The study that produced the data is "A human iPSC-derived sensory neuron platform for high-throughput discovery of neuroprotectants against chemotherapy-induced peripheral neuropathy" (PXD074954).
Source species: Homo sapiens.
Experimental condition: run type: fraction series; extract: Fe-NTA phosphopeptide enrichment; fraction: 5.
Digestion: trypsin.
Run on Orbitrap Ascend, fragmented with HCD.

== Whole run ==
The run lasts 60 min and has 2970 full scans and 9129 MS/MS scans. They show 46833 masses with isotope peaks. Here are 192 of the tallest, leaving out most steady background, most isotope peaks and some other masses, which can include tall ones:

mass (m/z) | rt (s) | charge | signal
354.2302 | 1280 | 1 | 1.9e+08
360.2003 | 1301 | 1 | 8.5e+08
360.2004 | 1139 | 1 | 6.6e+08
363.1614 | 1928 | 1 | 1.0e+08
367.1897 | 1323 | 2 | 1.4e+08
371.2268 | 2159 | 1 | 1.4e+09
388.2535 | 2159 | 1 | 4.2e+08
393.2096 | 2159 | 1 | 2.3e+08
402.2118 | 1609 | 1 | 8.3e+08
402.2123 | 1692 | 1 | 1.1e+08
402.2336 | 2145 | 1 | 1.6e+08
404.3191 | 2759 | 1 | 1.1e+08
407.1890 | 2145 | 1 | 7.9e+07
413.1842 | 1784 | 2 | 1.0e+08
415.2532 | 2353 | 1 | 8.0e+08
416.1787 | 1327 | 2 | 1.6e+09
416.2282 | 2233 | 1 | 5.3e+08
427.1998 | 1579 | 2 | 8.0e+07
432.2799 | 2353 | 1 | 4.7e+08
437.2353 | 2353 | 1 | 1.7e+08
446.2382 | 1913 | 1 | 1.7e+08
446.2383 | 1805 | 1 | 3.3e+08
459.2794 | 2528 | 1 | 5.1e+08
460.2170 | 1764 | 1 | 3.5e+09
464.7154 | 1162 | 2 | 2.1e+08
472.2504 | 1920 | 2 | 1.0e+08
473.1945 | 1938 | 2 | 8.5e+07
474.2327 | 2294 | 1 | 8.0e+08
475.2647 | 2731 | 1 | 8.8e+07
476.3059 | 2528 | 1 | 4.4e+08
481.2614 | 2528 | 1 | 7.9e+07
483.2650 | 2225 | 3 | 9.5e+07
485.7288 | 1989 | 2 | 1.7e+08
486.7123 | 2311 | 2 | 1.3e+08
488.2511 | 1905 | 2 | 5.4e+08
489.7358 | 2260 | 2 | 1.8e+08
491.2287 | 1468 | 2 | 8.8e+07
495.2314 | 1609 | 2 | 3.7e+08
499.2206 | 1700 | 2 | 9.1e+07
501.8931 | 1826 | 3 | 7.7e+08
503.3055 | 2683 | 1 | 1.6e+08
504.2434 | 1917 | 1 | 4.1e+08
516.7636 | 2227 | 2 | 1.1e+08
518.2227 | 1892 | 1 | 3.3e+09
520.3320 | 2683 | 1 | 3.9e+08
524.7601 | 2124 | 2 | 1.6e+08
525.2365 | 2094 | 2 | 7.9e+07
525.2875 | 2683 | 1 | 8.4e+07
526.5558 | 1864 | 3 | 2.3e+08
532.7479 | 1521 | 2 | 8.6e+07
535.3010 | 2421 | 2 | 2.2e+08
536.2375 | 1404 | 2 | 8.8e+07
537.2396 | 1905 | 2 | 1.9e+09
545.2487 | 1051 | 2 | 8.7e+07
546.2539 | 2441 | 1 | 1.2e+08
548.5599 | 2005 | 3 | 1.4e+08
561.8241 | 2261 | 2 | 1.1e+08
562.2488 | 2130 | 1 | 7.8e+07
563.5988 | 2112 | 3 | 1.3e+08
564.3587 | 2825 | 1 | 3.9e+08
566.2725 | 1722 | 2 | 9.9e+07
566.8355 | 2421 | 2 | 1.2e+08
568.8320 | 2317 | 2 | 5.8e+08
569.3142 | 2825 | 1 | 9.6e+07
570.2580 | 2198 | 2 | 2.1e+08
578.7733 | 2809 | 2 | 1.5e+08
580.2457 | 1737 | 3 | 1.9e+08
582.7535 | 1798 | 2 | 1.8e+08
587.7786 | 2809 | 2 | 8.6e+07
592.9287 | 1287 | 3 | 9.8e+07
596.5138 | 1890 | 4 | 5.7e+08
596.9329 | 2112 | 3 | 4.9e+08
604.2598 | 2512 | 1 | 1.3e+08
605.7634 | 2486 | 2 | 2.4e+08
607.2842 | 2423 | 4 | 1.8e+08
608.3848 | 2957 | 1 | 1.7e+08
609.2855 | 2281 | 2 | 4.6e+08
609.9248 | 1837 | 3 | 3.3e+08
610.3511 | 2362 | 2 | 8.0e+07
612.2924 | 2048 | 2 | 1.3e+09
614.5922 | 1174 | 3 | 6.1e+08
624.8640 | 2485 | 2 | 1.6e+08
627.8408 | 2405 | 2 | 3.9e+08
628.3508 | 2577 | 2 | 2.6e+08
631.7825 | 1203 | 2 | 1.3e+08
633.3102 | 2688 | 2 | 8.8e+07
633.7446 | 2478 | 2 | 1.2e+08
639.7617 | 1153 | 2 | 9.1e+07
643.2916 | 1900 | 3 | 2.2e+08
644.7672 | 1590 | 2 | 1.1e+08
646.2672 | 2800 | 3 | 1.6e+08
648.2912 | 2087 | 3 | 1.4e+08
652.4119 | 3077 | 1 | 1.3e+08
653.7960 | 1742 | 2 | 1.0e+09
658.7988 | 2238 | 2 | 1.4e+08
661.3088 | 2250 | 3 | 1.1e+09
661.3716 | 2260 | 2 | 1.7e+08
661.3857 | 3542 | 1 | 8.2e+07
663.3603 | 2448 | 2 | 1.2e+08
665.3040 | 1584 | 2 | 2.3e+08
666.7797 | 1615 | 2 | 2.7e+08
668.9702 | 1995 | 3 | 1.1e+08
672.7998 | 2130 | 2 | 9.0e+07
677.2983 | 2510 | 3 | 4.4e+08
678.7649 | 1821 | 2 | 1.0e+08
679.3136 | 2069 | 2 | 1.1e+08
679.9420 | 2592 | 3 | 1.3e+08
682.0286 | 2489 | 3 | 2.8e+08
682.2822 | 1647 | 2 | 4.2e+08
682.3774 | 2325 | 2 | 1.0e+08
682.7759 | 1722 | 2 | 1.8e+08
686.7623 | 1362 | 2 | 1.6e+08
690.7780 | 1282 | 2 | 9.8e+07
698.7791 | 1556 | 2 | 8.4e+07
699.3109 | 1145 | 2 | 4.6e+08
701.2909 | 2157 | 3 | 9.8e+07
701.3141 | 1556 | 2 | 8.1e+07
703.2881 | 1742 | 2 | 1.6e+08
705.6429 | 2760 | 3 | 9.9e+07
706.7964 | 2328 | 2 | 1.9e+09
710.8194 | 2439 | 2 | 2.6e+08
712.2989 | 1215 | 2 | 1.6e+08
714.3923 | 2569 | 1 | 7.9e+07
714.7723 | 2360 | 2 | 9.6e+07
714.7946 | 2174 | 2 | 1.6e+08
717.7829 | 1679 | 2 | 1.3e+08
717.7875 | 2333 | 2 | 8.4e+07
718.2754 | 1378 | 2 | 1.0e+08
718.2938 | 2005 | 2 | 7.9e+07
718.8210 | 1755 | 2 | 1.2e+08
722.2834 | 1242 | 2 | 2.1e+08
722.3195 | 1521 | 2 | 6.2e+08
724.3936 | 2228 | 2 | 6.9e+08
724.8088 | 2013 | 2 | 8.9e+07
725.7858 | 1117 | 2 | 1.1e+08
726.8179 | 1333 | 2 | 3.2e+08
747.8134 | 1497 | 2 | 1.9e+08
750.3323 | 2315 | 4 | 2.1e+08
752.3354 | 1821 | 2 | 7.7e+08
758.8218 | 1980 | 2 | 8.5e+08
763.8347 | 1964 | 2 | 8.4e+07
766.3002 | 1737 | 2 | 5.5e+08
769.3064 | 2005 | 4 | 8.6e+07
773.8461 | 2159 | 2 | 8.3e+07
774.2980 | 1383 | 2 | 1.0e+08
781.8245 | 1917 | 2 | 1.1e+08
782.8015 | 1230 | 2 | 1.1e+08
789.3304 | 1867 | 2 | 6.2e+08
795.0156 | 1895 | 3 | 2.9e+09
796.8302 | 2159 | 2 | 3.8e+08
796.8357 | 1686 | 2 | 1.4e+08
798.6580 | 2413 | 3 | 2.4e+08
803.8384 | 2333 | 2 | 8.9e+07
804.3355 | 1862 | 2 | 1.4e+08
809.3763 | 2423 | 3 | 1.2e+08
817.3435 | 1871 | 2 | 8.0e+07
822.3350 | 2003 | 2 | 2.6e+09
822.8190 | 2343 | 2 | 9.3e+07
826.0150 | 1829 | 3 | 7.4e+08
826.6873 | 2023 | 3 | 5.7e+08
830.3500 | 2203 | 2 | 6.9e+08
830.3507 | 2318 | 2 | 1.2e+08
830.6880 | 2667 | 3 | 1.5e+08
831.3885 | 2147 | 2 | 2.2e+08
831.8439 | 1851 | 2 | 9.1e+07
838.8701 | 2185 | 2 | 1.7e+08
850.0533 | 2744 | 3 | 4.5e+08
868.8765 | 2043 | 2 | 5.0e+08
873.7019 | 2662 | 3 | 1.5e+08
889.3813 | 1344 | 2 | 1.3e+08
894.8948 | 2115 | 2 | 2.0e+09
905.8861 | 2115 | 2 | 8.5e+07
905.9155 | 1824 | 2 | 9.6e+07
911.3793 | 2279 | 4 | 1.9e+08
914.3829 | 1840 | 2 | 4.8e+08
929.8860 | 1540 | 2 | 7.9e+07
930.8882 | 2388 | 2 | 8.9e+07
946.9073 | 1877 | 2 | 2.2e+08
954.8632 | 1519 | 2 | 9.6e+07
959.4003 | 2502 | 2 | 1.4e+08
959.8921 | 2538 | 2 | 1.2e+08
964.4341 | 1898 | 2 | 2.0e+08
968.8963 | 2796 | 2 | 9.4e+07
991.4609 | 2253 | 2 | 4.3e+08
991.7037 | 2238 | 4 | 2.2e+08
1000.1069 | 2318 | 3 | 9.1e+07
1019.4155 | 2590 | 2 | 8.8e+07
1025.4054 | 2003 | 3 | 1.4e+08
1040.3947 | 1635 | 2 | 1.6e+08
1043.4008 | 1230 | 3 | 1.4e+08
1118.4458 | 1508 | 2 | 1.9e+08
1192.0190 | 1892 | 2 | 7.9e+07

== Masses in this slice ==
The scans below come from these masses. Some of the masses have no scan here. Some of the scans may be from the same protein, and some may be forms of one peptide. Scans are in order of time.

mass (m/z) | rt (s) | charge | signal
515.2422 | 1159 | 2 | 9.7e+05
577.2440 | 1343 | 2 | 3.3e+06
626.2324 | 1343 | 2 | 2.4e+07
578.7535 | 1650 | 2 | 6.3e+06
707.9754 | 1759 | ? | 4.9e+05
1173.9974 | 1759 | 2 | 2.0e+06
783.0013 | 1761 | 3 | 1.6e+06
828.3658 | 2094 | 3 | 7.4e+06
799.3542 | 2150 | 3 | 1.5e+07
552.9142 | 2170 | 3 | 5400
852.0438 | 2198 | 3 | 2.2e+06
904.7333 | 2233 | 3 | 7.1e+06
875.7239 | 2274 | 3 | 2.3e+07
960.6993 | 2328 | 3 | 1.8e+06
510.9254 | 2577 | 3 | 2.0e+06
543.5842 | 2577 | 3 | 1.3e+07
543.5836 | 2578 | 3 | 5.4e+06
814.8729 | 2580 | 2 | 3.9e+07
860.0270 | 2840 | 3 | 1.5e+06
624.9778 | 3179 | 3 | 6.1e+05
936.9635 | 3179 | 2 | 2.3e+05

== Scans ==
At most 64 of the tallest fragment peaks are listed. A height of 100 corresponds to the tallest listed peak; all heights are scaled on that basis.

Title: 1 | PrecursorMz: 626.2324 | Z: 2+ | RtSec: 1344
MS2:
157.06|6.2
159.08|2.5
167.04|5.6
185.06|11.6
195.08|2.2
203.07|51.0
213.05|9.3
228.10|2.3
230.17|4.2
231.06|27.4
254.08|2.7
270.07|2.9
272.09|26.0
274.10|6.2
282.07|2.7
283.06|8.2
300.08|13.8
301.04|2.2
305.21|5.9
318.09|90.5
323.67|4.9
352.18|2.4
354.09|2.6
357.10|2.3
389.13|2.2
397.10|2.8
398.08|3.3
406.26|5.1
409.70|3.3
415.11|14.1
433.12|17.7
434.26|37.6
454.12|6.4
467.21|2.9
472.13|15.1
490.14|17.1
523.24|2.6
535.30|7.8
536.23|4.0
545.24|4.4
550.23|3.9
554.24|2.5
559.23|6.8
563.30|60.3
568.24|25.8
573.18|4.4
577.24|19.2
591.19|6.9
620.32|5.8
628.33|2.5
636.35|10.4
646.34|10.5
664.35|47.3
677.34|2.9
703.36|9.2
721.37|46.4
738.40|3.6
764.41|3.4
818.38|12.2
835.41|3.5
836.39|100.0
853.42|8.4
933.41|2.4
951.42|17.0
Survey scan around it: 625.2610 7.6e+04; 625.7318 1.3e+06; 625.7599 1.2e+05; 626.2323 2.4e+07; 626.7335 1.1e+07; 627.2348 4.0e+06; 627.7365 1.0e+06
Likeliest peptide: (tmtpro)-EETGDDS(ph)D
Confidence in the match: 99%
Source protein: WD repeat-containing protein 55 (WDR55, Q9H6Y2)
Identified fragments: [(159.08, "TG internal"), (203.07, "y2-H3PO4"), (231.06, "DD internal"), (274.10, "TGD internal"), (301.04, "y2"), (305.21, "cleaved tag"), (318.09, "y3-H3PO4"), (389.13, "TGDD internal"), (406.26, "a1"), (433.12, "y4-H3PO4"), (434.26, "b1"), (490.14, "y5-H3PO4"), (535.30, "a2"), (563.30, "b2"), (577.24, "precursor-H3PO4 2+"), (591.19, "y6-H3PO4"), (636.35, "a3"), (646.34, "b3-H2O"), (664.35, "b3"), (703.36, "b4-H2O"), (721.37, "b4"), (818.38, "b5-H2O"), (836.39, "b5"), (933.41, "b6-H2O"), (951.42, "b6")]

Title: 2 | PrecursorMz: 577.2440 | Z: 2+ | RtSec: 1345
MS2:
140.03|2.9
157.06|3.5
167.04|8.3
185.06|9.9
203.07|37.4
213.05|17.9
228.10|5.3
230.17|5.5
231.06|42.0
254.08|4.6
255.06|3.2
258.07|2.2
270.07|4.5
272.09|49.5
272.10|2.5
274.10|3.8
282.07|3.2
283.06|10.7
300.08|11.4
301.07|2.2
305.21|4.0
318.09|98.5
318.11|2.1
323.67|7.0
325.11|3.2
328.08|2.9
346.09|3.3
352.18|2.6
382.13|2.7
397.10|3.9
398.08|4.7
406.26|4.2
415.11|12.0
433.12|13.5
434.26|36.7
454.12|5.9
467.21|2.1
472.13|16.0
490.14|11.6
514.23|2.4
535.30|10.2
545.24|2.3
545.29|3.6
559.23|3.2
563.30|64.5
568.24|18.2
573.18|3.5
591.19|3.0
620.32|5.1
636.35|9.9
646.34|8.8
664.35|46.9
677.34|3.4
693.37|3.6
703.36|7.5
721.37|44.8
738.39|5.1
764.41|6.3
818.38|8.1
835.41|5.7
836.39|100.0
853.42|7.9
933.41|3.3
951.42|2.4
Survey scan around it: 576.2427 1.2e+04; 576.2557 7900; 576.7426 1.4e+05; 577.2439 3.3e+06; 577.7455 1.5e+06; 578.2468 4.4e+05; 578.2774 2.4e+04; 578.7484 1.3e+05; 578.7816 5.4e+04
Against scan 1, the neutral mass is about 97.98 Da lighter. Recurring here: scan 1's b1, b2, b3, b4, b5 and b6. Moved by the same mass: scan 1's y2 to 203.07.
Likeliest peptide: (tmtpro)-EETGDDS(-h2o)D
Confidence in the match: 85%
Next best: none of these 15%
Source protein: WD repeat-containing protein 55 (WDR55, Q9H6Y2)
Identified fragments: [(185.06, "y2-H2O"), (203.07, "y2"), (231.06, "DD internal"), (274.10, "TGD internal"), (300.08, "y3-H2O"), (305.21, "cleaved tag"), (318.09, "y3"), (406.26, "a1"), (415.11, "y4-H2O"), (433.12, "y4"), (434.26, "b1"), (472.13, "y5-H2O"), (490.14, "y5"), (535.30, "a2"), (545.29, "b2-H2O"), (563.30, "b2"), (568.24, "precursor-H2O 2+"), (573.18, "y6-H2O"), (591.19, "y6"), (636.35, "a3"), (646.34, "b3-H2O"), (664.35, "b3"), (693.37, "a4"), (703.36, "b4-H2O"), (721.37, "b4"), (818.38, "b5-H2O"), (836.39, "b5"), (933.41, "b6-H2O"), (951.42, "b6")]

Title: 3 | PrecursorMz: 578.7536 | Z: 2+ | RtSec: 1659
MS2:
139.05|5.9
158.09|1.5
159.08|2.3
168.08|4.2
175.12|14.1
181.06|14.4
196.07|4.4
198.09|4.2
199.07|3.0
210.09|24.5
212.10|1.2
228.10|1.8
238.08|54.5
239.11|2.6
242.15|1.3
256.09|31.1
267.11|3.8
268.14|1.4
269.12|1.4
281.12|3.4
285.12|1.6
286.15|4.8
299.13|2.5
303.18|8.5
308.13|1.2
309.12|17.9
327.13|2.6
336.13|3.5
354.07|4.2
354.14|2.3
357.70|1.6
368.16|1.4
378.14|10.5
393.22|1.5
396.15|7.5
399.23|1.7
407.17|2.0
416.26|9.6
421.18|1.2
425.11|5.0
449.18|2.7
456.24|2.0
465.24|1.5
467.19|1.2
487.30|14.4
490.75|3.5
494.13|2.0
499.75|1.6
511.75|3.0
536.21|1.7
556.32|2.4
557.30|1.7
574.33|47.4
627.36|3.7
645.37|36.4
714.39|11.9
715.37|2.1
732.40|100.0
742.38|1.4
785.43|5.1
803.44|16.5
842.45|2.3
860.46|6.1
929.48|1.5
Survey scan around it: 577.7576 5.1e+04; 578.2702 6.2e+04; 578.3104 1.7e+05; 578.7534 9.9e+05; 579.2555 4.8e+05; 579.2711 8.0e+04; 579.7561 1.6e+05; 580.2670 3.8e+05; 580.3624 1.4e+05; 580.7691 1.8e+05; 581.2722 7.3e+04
Likeliest peptide: (ac)-SS(ph)GASASALQR
Confidence in the match: 98%
Source protein: Guanine nucleotide-binding protein G(I)/G(S)/G(O) subunit gamma-10 (GNG10, P50151)
Identified fragments: [(158.09, "y1-NH3"), (159.08, "AS internal"), (175.12, "y1"), (199.07, "b2-H3PO4"), (242.15, "LQ internal"), (256.09, "b3-H3PO4"), (286.15, "y2-NH3"), (303.18, "y2"), (327.13, "b4-H3PO4"), (354.07, "b3"), (357.70, "y7-H2O 2+"), (393.22, "y8-H2O 2+"), (399.23, "y3-NH3"), (416.26, "y3"), (425.11, "b4"), (465.24, "y10-H3PO4 2+"), (487.30, "y4"), (494.13, "b5-H2O"), (556.32, "y5-H2O"), (557.30, "y5-NH3"), (574.33, "y5"), (627.36, "y6-H2O"), (645.37, "y6"), (714.39, "y7-H2O"), (715.37, "y7-NH3"), (732.40, "y7"), (785.43, "y8-H2O"), (803.44, "y8"), (842.45, "y9-H2O"), (860.46, "y9"), (929.48, "y10-H3PO4")]

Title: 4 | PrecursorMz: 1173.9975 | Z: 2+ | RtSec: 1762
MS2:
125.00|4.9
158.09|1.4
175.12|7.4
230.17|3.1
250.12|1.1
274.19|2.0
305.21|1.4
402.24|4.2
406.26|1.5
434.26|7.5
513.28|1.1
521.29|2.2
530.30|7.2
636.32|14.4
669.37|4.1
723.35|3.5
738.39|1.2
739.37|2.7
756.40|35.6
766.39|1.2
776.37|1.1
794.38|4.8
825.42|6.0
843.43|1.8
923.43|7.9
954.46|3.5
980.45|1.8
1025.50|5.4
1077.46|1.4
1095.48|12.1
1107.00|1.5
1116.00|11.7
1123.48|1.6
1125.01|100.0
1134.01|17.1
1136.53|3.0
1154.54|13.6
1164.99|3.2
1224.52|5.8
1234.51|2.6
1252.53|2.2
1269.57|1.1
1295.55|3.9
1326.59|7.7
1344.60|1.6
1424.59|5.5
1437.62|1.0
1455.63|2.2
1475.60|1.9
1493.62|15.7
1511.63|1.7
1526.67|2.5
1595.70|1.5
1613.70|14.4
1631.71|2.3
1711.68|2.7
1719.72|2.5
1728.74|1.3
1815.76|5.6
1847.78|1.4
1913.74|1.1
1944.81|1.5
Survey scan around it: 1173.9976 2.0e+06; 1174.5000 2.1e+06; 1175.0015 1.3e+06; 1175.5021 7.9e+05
Likeliest peptide: (tmtpro)-ESDSAEGDEAES(ph)PEQQVR
Confidence in the match: 99%
Source protein: DENN domain-containing protein 1A (DENND1A, Q8TEH3)
Identified fragments: [(158.09, "y1-NH3"), (175.12, "y1"), (274.19, "y2"), (305.21, "cleaved tag"), (402.24, "y3"), (406.26, "a1"), (434.26, "b1"), (513.28, "y4-NH3"), (521.29, "b2"), (530.30, "y4"), (636.32, "b3"), (723.35, "b4"), (738.39, "y6-H2O"), (739.37, "y6-NH3"), (756.40, "y6"), (766.39, "a5"), (776.37, "b5-H2O"), (794.38, "b5"), (825.42, "y7-H3PO4"), (923.43, "b6"), (954.46, "y8-H3PO4"), (980.45, "b7"), (1025.50, "y9-H3PO4"), (1077.46, "b8-H2O"), (1095.48, "b8"), (1123.48, "y9"), (1125.01, "precursor-H3PO4 2+"), (1154.54, "y10-H3PO4"), (1164.99, "precursor-H2O 2+"), (1224.52, "b9"), (1234.51, "y10-H2O"), (1252.53, "y10"), (1269.57, "y11-H3PO4"), (1295.55, "b10"), (1326.59, "y12-H3PO4"), (1424.59, "b11"), (1455.63, "y13-H3PO4"), (1493.62, "b12-H3PO4"), (1526.67, "y14-H3PO4"), (1613.70, "y15-H3PO4"), (1711.68, "y15"), (1719.72, "b14-H3PO4"), (1728.74, "y16-H3PO4"), (1815.76, "y17-H3PO4"), (1847.78, "b15-H3PO4"), (1913.74, "y17")]

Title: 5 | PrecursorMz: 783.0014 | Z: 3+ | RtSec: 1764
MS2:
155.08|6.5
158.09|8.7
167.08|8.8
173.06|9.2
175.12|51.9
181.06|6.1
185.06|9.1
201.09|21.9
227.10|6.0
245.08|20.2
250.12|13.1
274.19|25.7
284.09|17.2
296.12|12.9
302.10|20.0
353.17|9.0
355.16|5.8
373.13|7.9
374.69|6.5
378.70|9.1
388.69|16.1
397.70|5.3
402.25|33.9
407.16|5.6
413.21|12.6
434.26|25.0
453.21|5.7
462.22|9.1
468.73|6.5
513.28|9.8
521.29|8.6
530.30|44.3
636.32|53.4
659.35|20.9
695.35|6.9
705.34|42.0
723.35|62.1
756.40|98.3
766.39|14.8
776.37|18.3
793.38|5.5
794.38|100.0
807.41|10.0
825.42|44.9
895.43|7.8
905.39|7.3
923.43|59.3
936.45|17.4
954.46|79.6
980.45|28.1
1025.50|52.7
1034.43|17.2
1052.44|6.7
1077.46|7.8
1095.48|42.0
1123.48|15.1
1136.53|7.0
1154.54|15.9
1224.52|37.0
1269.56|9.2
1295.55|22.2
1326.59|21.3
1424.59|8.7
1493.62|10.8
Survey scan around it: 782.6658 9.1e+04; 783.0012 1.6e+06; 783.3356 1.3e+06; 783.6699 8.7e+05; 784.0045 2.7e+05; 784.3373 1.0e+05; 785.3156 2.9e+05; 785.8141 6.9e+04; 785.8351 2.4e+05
The same neutral mass as scan 4, in a different charge state and at about the same time. Shared peaks include scan 4's b10, b11, y1, y2, y3, y4, y6 and y9.
Likeliest peptide: (tmtpro)-ESDSAEGDEAES(ph)PEQQVR
Confidence in the match: 99%
Source protein: DENN domain-containing protein 1A (DENND1A, Q8TEH3)
Identified fragments: [(158.09, "y1-NH3"), (173.06, "GD internal"), (175.12, "y1"), (201.09, "AE internal"), (227.10, "PE internal"), (245.08, "DE internal"), (274.19, "y2"), (284.09, "EGD-H2O internal"), (302.10, "EGD internal"), (355.16, "PEQ internal"), (373.13, "AEGD internal"), (378.70, "y6 2+"), (402.25, "y3"), (413.21, "y7-H3PO4 2+"), (434.26, "b1"), (513.28, "y4-NH3"), (521.29, "b2"), (530.30, "y4"), (636.32, "b3"), (659.35, "y5"), (695.35, "a4"), (705.34, "b4-H2O"), (723.35, "b4"), (756.40, "y6"), (766.39, "a5"), (776.37, "b5-H2O"), (794.38, "b5"), (825.42, "y7-H3PO4"), (895.43, "a6"), (905.39, "y7-H2O"), (923.43, "b6"), (954.46, "y8-H3PO4"), (980.45, "b7"), (1025.50, "y9-H3PO4"), (1034.43, "y8-H2O"), (1052.44, "y8"), (1077.46, "b8-H2O"), (1095.48, "b8"), (1123.48, "y9"), (1154.54, "y10-H3PO4"), (1224.52, "b9"), (1269.56, "y11-H3PO4"), (1295.55, "b10"), (1326.59, "y12-H3PO4"), (1424.59, "b11"), (1493.62, "b12-H3PO4")]

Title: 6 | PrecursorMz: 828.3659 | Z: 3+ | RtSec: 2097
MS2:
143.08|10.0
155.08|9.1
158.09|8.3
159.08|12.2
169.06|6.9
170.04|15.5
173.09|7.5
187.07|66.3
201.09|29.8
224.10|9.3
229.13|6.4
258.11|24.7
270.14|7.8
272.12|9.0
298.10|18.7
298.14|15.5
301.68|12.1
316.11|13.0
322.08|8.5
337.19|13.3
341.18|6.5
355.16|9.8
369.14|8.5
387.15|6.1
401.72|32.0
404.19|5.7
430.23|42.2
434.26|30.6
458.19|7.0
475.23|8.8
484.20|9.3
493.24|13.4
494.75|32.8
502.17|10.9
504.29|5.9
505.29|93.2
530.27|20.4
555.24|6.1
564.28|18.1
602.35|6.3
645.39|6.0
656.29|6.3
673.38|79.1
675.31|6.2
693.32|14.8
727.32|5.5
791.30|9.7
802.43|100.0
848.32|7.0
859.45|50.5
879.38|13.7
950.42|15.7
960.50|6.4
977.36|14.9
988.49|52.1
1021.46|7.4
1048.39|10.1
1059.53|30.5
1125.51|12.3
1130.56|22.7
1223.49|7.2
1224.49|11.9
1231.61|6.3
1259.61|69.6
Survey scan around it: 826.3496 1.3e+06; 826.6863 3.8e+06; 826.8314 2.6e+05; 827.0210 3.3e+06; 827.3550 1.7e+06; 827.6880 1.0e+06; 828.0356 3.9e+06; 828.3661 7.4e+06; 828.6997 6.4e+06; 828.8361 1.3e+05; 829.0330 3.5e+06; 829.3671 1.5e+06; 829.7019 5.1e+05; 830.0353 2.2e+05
Likeliest peptide: (tmtpro)-EAPAEGEAAEPGS(ph)PTAAEGEAAS
Confidence in the match: 65%
Next best: (tmtpro)-EAPAEGEAAEPGSPTAAEGEAAS(ph) 15%; (tmtpro)-EAPAEGEAAEPGSPT(ph)AAEGEAAS 5%
Source protein: Myristoylated alanine-rich C-kinase substrate (MARCKS, P29966)
Identified fragments under the best match: [(143.08, "AA internal"), (155.08, "PG internal"), (159.08, "y2-H2O"), (169.06, "EG-H2O internal"), (173.09, "TA internal"), (187.07, "EG internal"), (201.09, "AE internal"), (258.11, "AEG internal"), (270.14, "PTA internal"), (272.12, "EAA internal"), (298.10, "EGE-H2O internal"), (298.14, "PAE internal"), (316.11, "EGE internal"), (322.08, "PGS(ph) internal"), (341.18, "PTAA internal"), (355.16, "PAEG internal"), (387.15, "AEGE internal"), (434.26, "b1"), (484.20, "PAEGE internal"), (505.29, "b2"), (555.24, "PAEGEA internal"), (602.35, "b3"), (645.39, "a4"), (673.38, "b4"), (802.43, "b5"), (859.45, "b6"), (960.50, "a7"), (988.49, "b7"), (1059.53, "b8"), (1130.56, "b9"), (1224.49, "y13"), (1231.61, "a10"), (1259.61, "b10")]

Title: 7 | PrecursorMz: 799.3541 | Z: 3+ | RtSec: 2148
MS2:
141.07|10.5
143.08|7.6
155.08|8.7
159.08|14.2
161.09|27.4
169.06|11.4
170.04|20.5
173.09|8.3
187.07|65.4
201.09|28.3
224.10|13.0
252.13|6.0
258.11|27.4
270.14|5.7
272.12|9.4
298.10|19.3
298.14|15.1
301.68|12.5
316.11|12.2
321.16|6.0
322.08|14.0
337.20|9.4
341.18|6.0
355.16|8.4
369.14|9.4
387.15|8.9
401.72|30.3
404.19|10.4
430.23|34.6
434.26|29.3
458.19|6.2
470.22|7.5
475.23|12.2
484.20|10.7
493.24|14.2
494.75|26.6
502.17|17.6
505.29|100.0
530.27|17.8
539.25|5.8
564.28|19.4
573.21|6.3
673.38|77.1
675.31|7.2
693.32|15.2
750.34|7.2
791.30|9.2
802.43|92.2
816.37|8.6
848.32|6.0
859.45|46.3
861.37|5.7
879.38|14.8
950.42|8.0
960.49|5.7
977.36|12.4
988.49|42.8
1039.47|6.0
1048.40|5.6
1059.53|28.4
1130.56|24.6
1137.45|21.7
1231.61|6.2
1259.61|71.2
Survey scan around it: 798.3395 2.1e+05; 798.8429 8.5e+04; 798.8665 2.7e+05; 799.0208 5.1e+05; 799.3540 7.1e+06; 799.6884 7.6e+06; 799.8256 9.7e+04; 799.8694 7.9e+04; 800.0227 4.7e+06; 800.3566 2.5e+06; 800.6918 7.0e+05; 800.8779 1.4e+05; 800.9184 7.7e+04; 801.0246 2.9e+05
Likeliest peptide: (tmtpro)-EAPAEGEAAEPGS(ph)PTAAEGEAA
Confidence in the match: 98%
Source protein: Myristoylated alanine-rich C-kinase substrate (MARCKS, P29966)
Identified fragments: [(143.08, "y2-H2O"), (155.08, "PG internal"), (159.08, "EG-CO internal"), (161.09, "y2"), (169.06, "EG-H2O internal"), (173.09, "TA internal"), (187.07, "EG internal"), (201.09, "AE internal"), (252.13, "PTA-H2O internal"), (258.11, "AEG internal"), (270.14, "PTA internal"), (272.12, "y3-H2O"), (298.10, "EGE-H2O internal"), (298.14, "PAE internal"), (316.11, "EGE internal"), (322.08, "PGS(ph) internal"), (341.18, "PTAA internal"), (355.16, "PAEG internal"), (387.15, "AEGE internal"), (434.26, "b1"), (458.19, "y5-H2O"), (470.22, "PTAAE internal"), (484.20, "PAEGE internal"), (505.29, "b2"), (673.38, "b4"), (802.43, "b5"), (816.37, "y9"), (859.45, "b6"), (960.49, "a7"), (988.49, "b7"), (1039.47, "y12-H3PO4"), (1059.53, "b8"), (1130.56, "b9"), (1137.45, "y12"), (1231.61, "a10"), (1259.61, "b10")]

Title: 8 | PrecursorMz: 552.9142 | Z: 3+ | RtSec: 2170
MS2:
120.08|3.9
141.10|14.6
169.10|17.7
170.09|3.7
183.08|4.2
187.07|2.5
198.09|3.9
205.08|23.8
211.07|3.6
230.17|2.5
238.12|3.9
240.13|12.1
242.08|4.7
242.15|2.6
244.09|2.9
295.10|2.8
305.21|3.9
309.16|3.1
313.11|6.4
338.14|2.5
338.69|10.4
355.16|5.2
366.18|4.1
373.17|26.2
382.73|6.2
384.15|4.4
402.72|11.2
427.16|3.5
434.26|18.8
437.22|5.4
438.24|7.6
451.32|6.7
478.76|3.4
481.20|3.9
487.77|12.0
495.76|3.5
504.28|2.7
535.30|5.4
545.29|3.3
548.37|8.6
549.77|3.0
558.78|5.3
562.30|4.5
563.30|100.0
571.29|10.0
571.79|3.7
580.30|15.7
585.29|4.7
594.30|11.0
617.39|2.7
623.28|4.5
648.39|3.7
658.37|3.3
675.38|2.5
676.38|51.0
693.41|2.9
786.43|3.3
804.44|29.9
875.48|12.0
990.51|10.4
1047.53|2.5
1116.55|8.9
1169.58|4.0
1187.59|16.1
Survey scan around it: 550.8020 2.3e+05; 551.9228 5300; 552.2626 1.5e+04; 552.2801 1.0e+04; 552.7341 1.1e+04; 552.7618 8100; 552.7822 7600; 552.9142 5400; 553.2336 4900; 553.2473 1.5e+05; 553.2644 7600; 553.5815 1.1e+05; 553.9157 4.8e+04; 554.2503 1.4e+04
Likeliest peptide: (tmtpro)-EELQANGS(ph)APAAD
Confidence in the match: 90%
Source protein: Myristoylated alanine-rich C-kinase substrate (MARCKS, P29966)
Identified fragments: [(141.10, "AP-CO internal"), (169.10, "AP internal"), (187.07, "y2-H2O"), (205.08, "y2"), (240.13, "APA internal"), (242.15, "LQ internal"), (305.21, "cleaved tag"), (355.16, "y4-H2O"), (373.17, "y4"), (434.26, "b1"), (535.30, "a2"), (545.29, "b2-H2O"), (563.30, "b2"), (648.39, "a3"), (658.37, "b3-H2O"), (676.38, "b3"), (786.43, "b4-H2O"), (804.44, "b4"), (875.48, "b5")]

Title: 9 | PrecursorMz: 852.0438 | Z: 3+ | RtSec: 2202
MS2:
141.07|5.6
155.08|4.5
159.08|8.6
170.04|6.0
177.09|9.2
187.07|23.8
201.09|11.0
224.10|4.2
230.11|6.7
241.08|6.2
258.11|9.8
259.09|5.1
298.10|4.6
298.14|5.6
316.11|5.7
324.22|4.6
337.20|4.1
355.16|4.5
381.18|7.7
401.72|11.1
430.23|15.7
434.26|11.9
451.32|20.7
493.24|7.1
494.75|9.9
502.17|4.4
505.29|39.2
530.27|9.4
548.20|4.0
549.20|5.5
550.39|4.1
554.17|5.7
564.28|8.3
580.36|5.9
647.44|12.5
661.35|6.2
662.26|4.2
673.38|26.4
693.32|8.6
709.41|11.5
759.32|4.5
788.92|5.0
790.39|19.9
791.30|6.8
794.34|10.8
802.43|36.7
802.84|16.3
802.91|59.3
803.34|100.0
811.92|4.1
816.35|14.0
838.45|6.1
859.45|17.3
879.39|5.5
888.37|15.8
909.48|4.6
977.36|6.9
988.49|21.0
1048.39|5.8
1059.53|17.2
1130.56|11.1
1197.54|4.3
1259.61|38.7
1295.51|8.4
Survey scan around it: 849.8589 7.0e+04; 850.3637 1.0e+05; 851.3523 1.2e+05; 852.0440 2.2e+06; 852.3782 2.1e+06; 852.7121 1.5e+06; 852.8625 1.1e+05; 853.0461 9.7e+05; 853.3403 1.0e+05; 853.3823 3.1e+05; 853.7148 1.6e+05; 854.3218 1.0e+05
Against scan 7, this peptide measures about 158.07 Da heavier. Shared peaks include scan 7's b2, b4, b5, b6, b7, b8, b9 and b10. Moved by the same mass: that scan's y12 to 1295.51 (y14 here).
Likeliest peptide: (tmtpro)-EAPAEGEAAEPGS(ph)PTAAEGEAASA
Confidence in the match: 85%
Next best: none of these 15%
Source protein: Myristoylated alanine-rich C-kinase substrate (MARCKS, P29966)
Identified fragments: [(159.08, "y2-H2O"), (177.09, "y2"), (230.11, "y3-H2O"), (258.11, "AEG internal"), (298.10, "EGE-H2O internal"), (298.14, "PAE internal"), (316.11, "EGE internal"), (355.16, "PAEG internal"), (434.26, "b1"), (505.29, "b2"), (673.38, "b4"), (802.43, "b5"), (859.45, "b6"), (988.49, "b7"), (1059.53, "b8"), (1130.56, "b9"), (1197.54, "y14-H3PO4"), (1259.61, "b10"), (1295.51, "y14")]

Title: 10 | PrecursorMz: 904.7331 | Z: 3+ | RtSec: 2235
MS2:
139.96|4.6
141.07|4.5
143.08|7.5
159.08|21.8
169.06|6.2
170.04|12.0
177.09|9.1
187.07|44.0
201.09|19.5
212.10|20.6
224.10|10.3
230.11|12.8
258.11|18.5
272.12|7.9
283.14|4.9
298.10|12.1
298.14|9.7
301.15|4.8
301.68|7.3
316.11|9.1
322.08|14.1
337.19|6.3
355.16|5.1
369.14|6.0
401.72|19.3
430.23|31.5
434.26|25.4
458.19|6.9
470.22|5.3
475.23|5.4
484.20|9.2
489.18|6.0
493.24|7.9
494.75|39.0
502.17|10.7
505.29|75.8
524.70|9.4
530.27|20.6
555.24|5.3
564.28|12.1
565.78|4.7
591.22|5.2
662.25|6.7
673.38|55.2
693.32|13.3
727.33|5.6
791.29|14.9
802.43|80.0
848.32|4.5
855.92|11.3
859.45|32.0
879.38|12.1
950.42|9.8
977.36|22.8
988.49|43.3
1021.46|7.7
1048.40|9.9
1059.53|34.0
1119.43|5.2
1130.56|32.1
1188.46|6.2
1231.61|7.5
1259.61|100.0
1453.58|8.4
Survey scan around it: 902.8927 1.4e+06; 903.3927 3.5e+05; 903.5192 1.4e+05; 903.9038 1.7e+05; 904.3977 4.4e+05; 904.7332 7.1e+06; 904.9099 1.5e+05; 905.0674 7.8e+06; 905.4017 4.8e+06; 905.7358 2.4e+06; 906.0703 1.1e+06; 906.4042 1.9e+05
Against scan 9, this peptide measures about 158.07 Da heavier. The peaks in common include scan 9's b2, b4, b5, b6, b7, b8, b9 and b10. Shifted by that mass: scan 9's y14 to 1453.58 (y16 here).
Likeliest peptide: (tmtpro)-EAPAEGEAAEPGS(ph)PTAAEGEAASAAS
Confidence in the match: 80%
Next best: (tmtpro)-EAPAEGEAAEPGSPT(ph)AAEGEAASAAS 5%; (tmtpro)-EAPAEGEAAEPGSPTAAEGEAASAAS(ph) 5%
Source protein: Myristoylated alanine-rich C-kinase substrate (MARCKS, P29966)
Identified fragments under the best match: [(143.08, "AA internal"), (159.08, "y2-H2O"), (169.06, "EG-H2O internal"), (177.09, "y2"), (187.07, "EG internal"), (201.09, "AE internal"), (230.11, "y3-H2O"), (258.11, "AEG internal"), (272.12, "EAA internal"), (298.10, "EGE-H2O internal"), (298.14, "PAE internal"), (301.15, "AASA internal"), (316.11, "EGE internal"), (322.08, "PGS(ph) internal"), (355.16, "PAEG internal"), (434.26, "b1"), (470.22, "PTAAE internal"), (484.20, "PAEGE internal"), (505.29, "b2"), (555.24, "PAEGEA internal"), (591.22, "PGS(ph)PTA internal"), (673.38, "b4"), (802.43, "b5"), (859.45, "b6"), (988.49, "b7"), (1059.53, "b8"), (1130.56, "b9"), (1231.61, "a10"), (1259.61, "b10"), (1453.58, "y16")]

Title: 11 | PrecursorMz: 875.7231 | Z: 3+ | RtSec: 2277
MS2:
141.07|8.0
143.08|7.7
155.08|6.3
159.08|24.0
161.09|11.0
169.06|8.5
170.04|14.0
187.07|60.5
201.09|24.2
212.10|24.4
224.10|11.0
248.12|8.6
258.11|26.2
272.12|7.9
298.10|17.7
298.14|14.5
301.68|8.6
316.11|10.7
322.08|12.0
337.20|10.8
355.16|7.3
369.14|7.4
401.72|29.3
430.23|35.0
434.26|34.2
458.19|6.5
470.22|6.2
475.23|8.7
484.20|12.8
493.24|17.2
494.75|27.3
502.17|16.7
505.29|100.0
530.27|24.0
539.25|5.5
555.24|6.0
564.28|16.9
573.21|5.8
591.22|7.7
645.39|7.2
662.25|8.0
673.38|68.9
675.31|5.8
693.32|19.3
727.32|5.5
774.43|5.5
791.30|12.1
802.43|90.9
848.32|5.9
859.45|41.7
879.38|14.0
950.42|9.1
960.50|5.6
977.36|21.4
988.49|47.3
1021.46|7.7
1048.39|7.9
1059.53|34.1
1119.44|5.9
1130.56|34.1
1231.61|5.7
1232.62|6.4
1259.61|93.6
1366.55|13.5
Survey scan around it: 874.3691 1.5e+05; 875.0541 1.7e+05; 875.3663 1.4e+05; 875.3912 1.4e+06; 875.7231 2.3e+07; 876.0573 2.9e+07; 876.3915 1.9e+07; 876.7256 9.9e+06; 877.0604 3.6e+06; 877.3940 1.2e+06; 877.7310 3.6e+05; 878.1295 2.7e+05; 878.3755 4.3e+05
Against scan 9, the neutral mass is about 71.04 Da heavier. Shared peaks include that scan's b2, b4, b5, b6, b7, b8, b9 and b10. Shifted by that mass: scan 9's y2 to 248.12 (y3 here), y14 to 1366.55 (y15 here).
Likeliest peptide: (tmtpro)-EAPAEGEAAEPGS(ph)PTAAEGEAASAA
Confidence in the match: 85%
Next best: (tmtpro)-EAPAEGEAAEPGSPT(ph)AAEGEAASAA 5%
Source protein: Myristoylated alanine-rich C-kinase substrate (MARCKS, P29966)
Identified fragments under the best match: [(141.07, "AS-H2O internal"), (143.08, "y2-H2O"), (155.08, "PG internal"), (159.08, "AS internal"), (161.09, "y2"), (169.06, "EG-H2O internal"), (187.07, "EG internal"), (201.09, "AE internal"), (248.12, "y3"), (258.11, "AEG internal"), (272.12, "EAA internal"), (298.10, "EGE-H2O internal"), (298.14, "PAE internal"), (316.11, "EGE internal"), (322.08, "PGS(ph) internal"), (355.16, "PAEG internal"), (434.26, "b1"), (470.22, "PTAAE internal"), (484.20, "PAEGE internal"), (505.29, "b2"), (555.24, "PAEGEA internal"), (591.22, "PGS(ph)PTA internal"), (645.39, "a4"), (673.38, "b4"), (774.43, "a5"), (802.43, "b5"), (859.45, "b6"), (960.50, "a7"), (988.49, "b7"), (1059.53, "b8"), (1130.56, "b9"), (1231.61, "a10"), (1232.62, "a10 iso1"), (1259.61, "b10"), (1366.55, "y15")]

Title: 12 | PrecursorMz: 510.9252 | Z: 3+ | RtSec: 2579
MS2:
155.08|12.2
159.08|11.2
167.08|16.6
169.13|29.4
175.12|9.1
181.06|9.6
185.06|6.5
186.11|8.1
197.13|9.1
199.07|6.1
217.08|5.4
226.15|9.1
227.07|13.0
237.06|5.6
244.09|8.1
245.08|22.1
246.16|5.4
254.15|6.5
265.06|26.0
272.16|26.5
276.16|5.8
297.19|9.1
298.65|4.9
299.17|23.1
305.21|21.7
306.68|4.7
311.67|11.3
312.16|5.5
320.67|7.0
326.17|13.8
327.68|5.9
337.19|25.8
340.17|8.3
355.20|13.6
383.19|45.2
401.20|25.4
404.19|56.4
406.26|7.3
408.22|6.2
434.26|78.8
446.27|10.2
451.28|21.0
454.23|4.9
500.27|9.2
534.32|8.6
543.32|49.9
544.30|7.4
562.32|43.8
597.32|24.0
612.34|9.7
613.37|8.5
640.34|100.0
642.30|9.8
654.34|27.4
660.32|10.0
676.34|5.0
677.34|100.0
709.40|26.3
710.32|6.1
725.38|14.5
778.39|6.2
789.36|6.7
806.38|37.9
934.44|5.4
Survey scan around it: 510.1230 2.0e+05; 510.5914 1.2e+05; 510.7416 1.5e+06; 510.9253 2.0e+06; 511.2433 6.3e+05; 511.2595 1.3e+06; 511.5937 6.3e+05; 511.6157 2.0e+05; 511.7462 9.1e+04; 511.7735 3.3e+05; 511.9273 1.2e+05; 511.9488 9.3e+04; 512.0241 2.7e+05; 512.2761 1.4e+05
Likeliest peptide: (tmtpro)-EQDEAGPVEIS(-h2o)A
Confidence in the match: 80%
Next best: none of these 20%
Source protein: Hepatic and glial cell adhesion molecule (HEPACAM, Q14CZ8), if the peptide is right
Identified fragments: [(155.08, "GP internal"), (159.08, "y2"), (169.13, "PV-CO internal"), (197.13, "PV internal"), (217.08, "DE-CO internal"), (227.07, "DE-H2O internal"), (244.09, "QD internal"), (245.08, "DE internal"), (254.15, "y3-H2O"), (272.16, "y3"), (305.21, "cleaved tag"), (312.16, "EIS(-h2o) internal"), (326.17, "PVE internal"), (383.19, "y4-H2O"), (401.20, "y4"), (406.26, "a1"), (434.26, "b1"), (500.27, "y5"), (534.32, "a2"), (544.30, "b2-H2O"), (562.32, "b2"), (597.32, "y6"), (654.34, "y7"), (660.32, "b3-NH3"), (677.34, "b3"), (725.38, "y8"), (778.39, "a4"), (789.36, "b4-NH3"), (806.38, "b4"), (934.44, "b6")]

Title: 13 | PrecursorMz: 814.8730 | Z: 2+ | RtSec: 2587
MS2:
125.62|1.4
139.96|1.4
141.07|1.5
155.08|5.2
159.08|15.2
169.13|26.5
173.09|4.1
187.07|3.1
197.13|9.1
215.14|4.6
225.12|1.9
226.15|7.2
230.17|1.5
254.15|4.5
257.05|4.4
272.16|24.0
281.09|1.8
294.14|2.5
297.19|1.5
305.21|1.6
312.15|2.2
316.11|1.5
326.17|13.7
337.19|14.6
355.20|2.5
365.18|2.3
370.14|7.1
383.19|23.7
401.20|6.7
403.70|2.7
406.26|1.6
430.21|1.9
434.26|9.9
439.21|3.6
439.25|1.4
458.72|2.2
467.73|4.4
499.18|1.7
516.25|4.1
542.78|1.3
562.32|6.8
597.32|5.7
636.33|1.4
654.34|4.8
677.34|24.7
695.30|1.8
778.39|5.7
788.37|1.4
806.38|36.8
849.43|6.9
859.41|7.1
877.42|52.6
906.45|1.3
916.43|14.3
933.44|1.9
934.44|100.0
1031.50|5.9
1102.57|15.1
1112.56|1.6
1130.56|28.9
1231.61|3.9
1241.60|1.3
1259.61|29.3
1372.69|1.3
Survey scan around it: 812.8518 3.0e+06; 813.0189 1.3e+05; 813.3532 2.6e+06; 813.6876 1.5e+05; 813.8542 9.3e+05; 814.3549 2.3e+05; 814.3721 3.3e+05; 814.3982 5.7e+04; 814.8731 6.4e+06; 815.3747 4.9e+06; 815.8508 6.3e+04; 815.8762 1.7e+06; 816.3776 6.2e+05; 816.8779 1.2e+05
Likeliest peptide: (tmtpro)-EQDEAGPVEIS(ph)A
Confidence in the match: 99%
Source protein: Hepatic and glial cell adhesion molecule (HEPACAM, Q14CZ8)
Identified fragments: [(155.08, "GP internal"), (159.08, "y2-H3PO4"), (169.13, "PV-CO internal"), (197.13, "PV internal"), (254.15, "GPV internal"), (257.05, "y2"), (272.16, "y3-H3PO4"), (281.09, "IS(ph) internal"), (305.21, "cleaved tag"), (316.11, "DEA internal"), (326.17, "PVE internal"), (370.14, "y3"), (383.19, "GPVE internal"), (401.20, "y4-H3PO4"), (406.26, "a1"), (434.26, "b1"), (439.25, "PVEI internal"), (499.18, "y4"), (562.32, "b2"), (597.32, "y6-H3PO4"), (654.34, "y7-H3PO4"), (677.34, "b3"), (695.30, "y6"), (778.39, "a4"), (788.37, "b4-H2O"), (806.38, "b4"), (849.43, "a5"), (859.41, "b5-H2O"), (877.42, "b5"), (906.45, "a6"), (916.43, "b6-H2O"), (934.44, "b6"), (1031.50, "b7"), (1102.57, "a8"), (1112.56, "b8-H2O"), (1130.56, "b8"), (1231.61, "a9"), (1241.60, "b9-H2O"), (1259.61, "b9"), (1372.69, "b10")]

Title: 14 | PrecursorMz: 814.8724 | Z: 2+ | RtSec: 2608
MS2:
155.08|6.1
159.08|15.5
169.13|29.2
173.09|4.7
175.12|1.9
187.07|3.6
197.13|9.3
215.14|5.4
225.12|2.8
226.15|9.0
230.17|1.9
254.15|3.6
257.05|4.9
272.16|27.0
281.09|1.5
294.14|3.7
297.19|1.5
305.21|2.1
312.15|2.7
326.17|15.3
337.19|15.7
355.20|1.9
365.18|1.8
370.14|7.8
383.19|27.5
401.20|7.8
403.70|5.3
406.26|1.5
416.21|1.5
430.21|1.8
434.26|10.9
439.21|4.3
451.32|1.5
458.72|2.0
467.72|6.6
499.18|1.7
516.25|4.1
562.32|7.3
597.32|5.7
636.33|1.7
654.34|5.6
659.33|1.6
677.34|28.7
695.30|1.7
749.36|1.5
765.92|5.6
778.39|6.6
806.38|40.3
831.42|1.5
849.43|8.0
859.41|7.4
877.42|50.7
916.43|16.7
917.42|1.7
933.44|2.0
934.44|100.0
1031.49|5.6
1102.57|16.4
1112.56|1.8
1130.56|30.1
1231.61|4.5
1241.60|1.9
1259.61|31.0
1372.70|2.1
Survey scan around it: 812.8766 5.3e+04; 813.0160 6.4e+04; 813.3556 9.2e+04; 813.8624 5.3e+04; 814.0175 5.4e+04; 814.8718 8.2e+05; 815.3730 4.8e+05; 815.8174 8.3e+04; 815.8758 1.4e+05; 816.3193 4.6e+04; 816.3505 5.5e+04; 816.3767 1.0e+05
The same precursor as scan 13 and at about the same time. The peaks in common include scan 13's b7, b8, b9, b10, y2, y3, y4 and y6.
Likeliest peptide: (tmtpro)-EQDEAGPVEIS(ph)A
Confidence in the match: 99%
Source protein: Hepatic and glial cell adhesion molecule (HEPACAM, Q14CZ8)
Identified fragments: [(155.08, "GP internal"), (159.08, "y2-H3PO4"), (169.13, "PV-CO internal"), (197.13, "PV internal"), (254.15, "GPV internal"), (257.05, "y2"), (272.16, "y3-H3PO4"), (281.09, "IS(ph) internal"), (305.21, "cleaved tag"), (326.17, "PVE internal"), (370.14, "y3"), (383.19, "GPVE internal"), (401.20, "y4-H3PO4"), (406.26, "a1"), (434.26, "b1"), (499.18, "y4"), (562.32, "b2"), (597.32, "y6-H3PO4"), (654.34, "y7-H3PO4"), (659.33, "b3-H2O"), (677.34, "b3"), (695.30, "y6"), (778.39, "a4"), (806.38, "b4"), (849.43, "a5"), (859.41, "b5-H2O"), (877.42, "b5"), (916.43, "b6-H2O"), (917.42, "b6-NH3"), (934.44, "b6"), (1031.49, "b7"), (1102.57, "a8"), (1112.56, "b8-H2O"), (1130.56, "b8"), (1231.61, "a9"), (1241.60, "b9-H2O"), (1259.61, "b9"), (1372.70, "b10")]

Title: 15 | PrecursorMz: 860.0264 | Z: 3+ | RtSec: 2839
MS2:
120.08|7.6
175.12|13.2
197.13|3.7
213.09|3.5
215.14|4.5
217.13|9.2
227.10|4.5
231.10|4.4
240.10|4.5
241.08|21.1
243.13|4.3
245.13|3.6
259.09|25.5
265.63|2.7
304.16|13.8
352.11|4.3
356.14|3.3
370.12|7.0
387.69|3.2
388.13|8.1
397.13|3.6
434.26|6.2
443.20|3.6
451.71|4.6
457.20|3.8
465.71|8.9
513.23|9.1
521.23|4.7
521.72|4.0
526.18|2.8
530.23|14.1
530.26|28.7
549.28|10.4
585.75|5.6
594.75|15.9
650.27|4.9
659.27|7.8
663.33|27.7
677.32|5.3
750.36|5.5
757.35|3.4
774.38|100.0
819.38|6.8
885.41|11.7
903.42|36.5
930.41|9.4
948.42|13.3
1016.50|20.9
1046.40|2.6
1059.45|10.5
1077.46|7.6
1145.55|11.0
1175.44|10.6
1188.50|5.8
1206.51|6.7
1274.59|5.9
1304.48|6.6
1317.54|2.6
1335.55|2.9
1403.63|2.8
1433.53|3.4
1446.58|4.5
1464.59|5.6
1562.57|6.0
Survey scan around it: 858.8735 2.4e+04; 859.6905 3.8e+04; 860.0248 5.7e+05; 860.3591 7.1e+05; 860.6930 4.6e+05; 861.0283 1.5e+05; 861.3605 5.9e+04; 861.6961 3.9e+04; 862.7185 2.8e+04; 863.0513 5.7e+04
Likeliest peptide: (tmtpro)-EDNSS(ph)EEEEEIEPFPEER
Confidence in the match: 95%
Source protein: AT-rich interactive domain-containing protein 4B (ARID4B, Q4LE39)
Identified fragments: [(120.08, "immonium F"), (175.12, "y1"), (215.14, "EI-CO internal"), (217.13, "PF-CO internal"), (227.10, "EP internal"), (231.10, "EE-CO internal"), (241.08, "EE-H2O internal"), (243.13, "EI internal"), (245.13, "PF internal"), (259.09, "EE internal"), (265.63, "y4 2+"), (304.16, "y2"), (356.14, "PEE internal"), (370.12, "EEE-H2O internal"), (387.69, "y6 2+"), (388.13, "EEE internal"), (434.26, "b1"), (513.23, "y4-NH3"), (530.26, "y4"), (549.28, "b2"), (663.33, "b3"), (677.32, "y5"), (750.36, "b4"), (757.35, "y6-NH3"), (774.38, "y6"), (819.38, "b5-H3PO4"), (885.41, "y7-H2O"), (903.42, "y7"), (948.42, "b6-H3PO4"), (1016.50, "y8"), (1046.40, "b6"), (1077.46, "b7-H3PO4"), (1145.55, "y9"), (1175.44, "b7"), (1206.51, "b8-H3PO4"), (1274.59, "y10"), (1304.48, "b8"), (1335.55, "b9-H3PO4"), (1403.63, "y11"), (1433.53, "b9"), (1464.59, "b10-H3PO4"), (1562.57, "b10")]

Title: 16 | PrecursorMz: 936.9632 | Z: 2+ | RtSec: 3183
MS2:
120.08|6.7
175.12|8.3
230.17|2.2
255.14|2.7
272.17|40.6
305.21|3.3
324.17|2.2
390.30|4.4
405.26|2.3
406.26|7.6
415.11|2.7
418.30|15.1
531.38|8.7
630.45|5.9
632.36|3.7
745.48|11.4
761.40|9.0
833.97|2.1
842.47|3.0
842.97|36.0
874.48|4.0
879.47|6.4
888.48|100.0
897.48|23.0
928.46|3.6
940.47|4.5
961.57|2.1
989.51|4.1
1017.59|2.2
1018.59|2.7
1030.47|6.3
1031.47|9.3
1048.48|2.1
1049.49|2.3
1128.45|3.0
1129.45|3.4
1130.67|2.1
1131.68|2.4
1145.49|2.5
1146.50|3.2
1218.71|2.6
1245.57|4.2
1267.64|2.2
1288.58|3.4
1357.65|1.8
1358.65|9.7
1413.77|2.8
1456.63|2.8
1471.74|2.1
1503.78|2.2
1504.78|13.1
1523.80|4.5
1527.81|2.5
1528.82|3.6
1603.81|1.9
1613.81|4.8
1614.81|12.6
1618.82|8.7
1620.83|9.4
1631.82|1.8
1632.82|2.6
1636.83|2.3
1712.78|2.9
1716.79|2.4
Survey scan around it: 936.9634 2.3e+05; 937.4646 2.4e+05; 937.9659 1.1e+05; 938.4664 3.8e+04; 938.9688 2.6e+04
Likeliest peptide: (tmtpro)-LLVDSQGLSGC(cam)S(ph)PR
Confidence in the match: 95%
Source protein: SAM and SH3 domain-containing protein 1 (SASH1, O94885)
Identified fragments: [(175.12, "y1"), (255.14, "y2-NH3"), (272.17, "y2"), (305.21, "cleaved tag"), (390.30, "a1"), (418.30, "b1"), (531.38, "b2"), (630.45, "b3"), (745.48, "b4"), (928.46, "precursor-NH3 2+"), (1017.59, "b7"), (1018.59, "b7 iso1"), (1030.47, "y10-H3PO4"), (1128.45, "y10"), (1129.45, "y10 iso1"), (1130.67, "b8"), (1131.68, "b8 iso1"), (1145.49, "y11-H3PO4"), (1146.50, "y11-H3PO4 iso1"), (1357.65, "y13-H3PO4"), (1503.78, "b12-H3PO4")]

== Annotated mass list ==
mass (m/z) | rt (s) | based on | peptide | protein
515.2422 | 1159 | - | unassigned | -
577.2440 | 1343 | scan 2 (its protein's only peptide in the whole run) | (tmtpro)-EETGDDS(-h2o)D | WDR55 (rests on one peptide)
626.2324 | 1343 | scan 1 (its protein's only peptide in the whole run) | (tmtpro)-EETGDDS(ph)D | WDR55 (rests on one peptide)
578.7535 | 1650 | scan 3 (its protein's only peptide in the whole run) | (ac)-SS(ph)GASASALQR | GNG10 (rests on one peptide)
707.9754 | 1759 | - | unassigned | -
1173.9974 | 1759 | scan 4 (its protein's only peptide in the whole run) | (tmtpro)-ESDSAEGDEAES(ph)PEQQVR | DENND1A (rests on one peptide)
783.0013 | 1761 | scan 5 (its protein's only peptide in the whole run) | (tmtpro)-ESDSAEGDEAES(ph)PEQQVR | DENND1A (rests on one peptide)
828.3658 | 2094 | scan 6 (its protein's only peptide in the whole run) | (tmtpro)-EAPAEGEAAEPGS(ph)PTAAEGEAAS (site uncertain) | MARCKS (rests on one peptide)
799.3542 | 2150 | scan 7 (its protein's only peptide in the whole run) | (tmtpro)-EAPAEGEAAEPGS(ph)PTAAEGEAA | MARCKS (rests on one peptide)
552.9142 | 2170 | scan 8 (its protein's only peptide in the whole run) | (tmtpro)-EELQANGS(ph)APAAD | MARCKS (rests on one peptide)
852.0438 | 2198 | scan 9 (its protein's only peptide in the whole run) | (tmtpro)-EAPAEGEAAEPGS(ph)PTAAEGEAASA | MARCKS (rests on one peptide)
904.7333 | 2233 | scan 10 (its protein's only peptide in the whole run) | (tmtpro)-EAPAEGEAAEPGS(ph)PTAAEGEAASAAS (site uncertain) | MARCKS (rests on one peptide)
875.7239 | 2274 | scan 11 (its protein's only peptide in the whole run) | (tmtpro)-EAPAEGEAAEPGS(ph)PTAAEGEAASAA (site uncertain) | MARCKS (rests on one peptide)
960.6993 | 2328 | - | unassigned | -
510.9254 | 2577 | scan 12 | (tmtpro)-EQDEAGPVEIS(-h2o)A (uncertain) | HEPACAM, if the peptide is right
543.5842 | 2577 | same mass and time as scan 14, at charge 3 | (tmtpro)-EQDEAGPVEIS(ph)A | HEPACAM
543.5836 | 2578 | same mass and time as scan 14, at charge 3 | (tmtpro)-EQDEAGPVEIS(ph)A | HEPACAM
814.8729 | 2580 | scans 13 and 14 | (tmtpro)-EQDEAGPVEIS(ph)A | HEPACAM
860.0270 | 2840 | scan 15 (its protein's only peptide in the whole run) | (tmtpro)-EDNSS(ph)EEEEEIEPFPEER | ARID4B (rests on one peptide)
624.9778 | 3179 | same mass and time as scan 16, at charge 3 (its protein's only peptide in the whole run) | (tmtpro)-LLVDSQGLSGC(cam)S(ph)PR | SASH1 (rests on one peptide)
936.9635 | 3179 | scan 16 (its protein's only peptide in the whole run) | (tmtpro)-LLVDSQGLSGC(cam)S(ph)PR | SASH1 (rests on one peptide)

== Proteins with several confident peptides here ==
- Scans 6, 7, 8, 9, 10 and 11: 6 peptides of Myristoylated alanine-rich C-kinase substrate (MARCKS, P29966). These scans cover residues 56-68 and 106-131 of its 332 residues.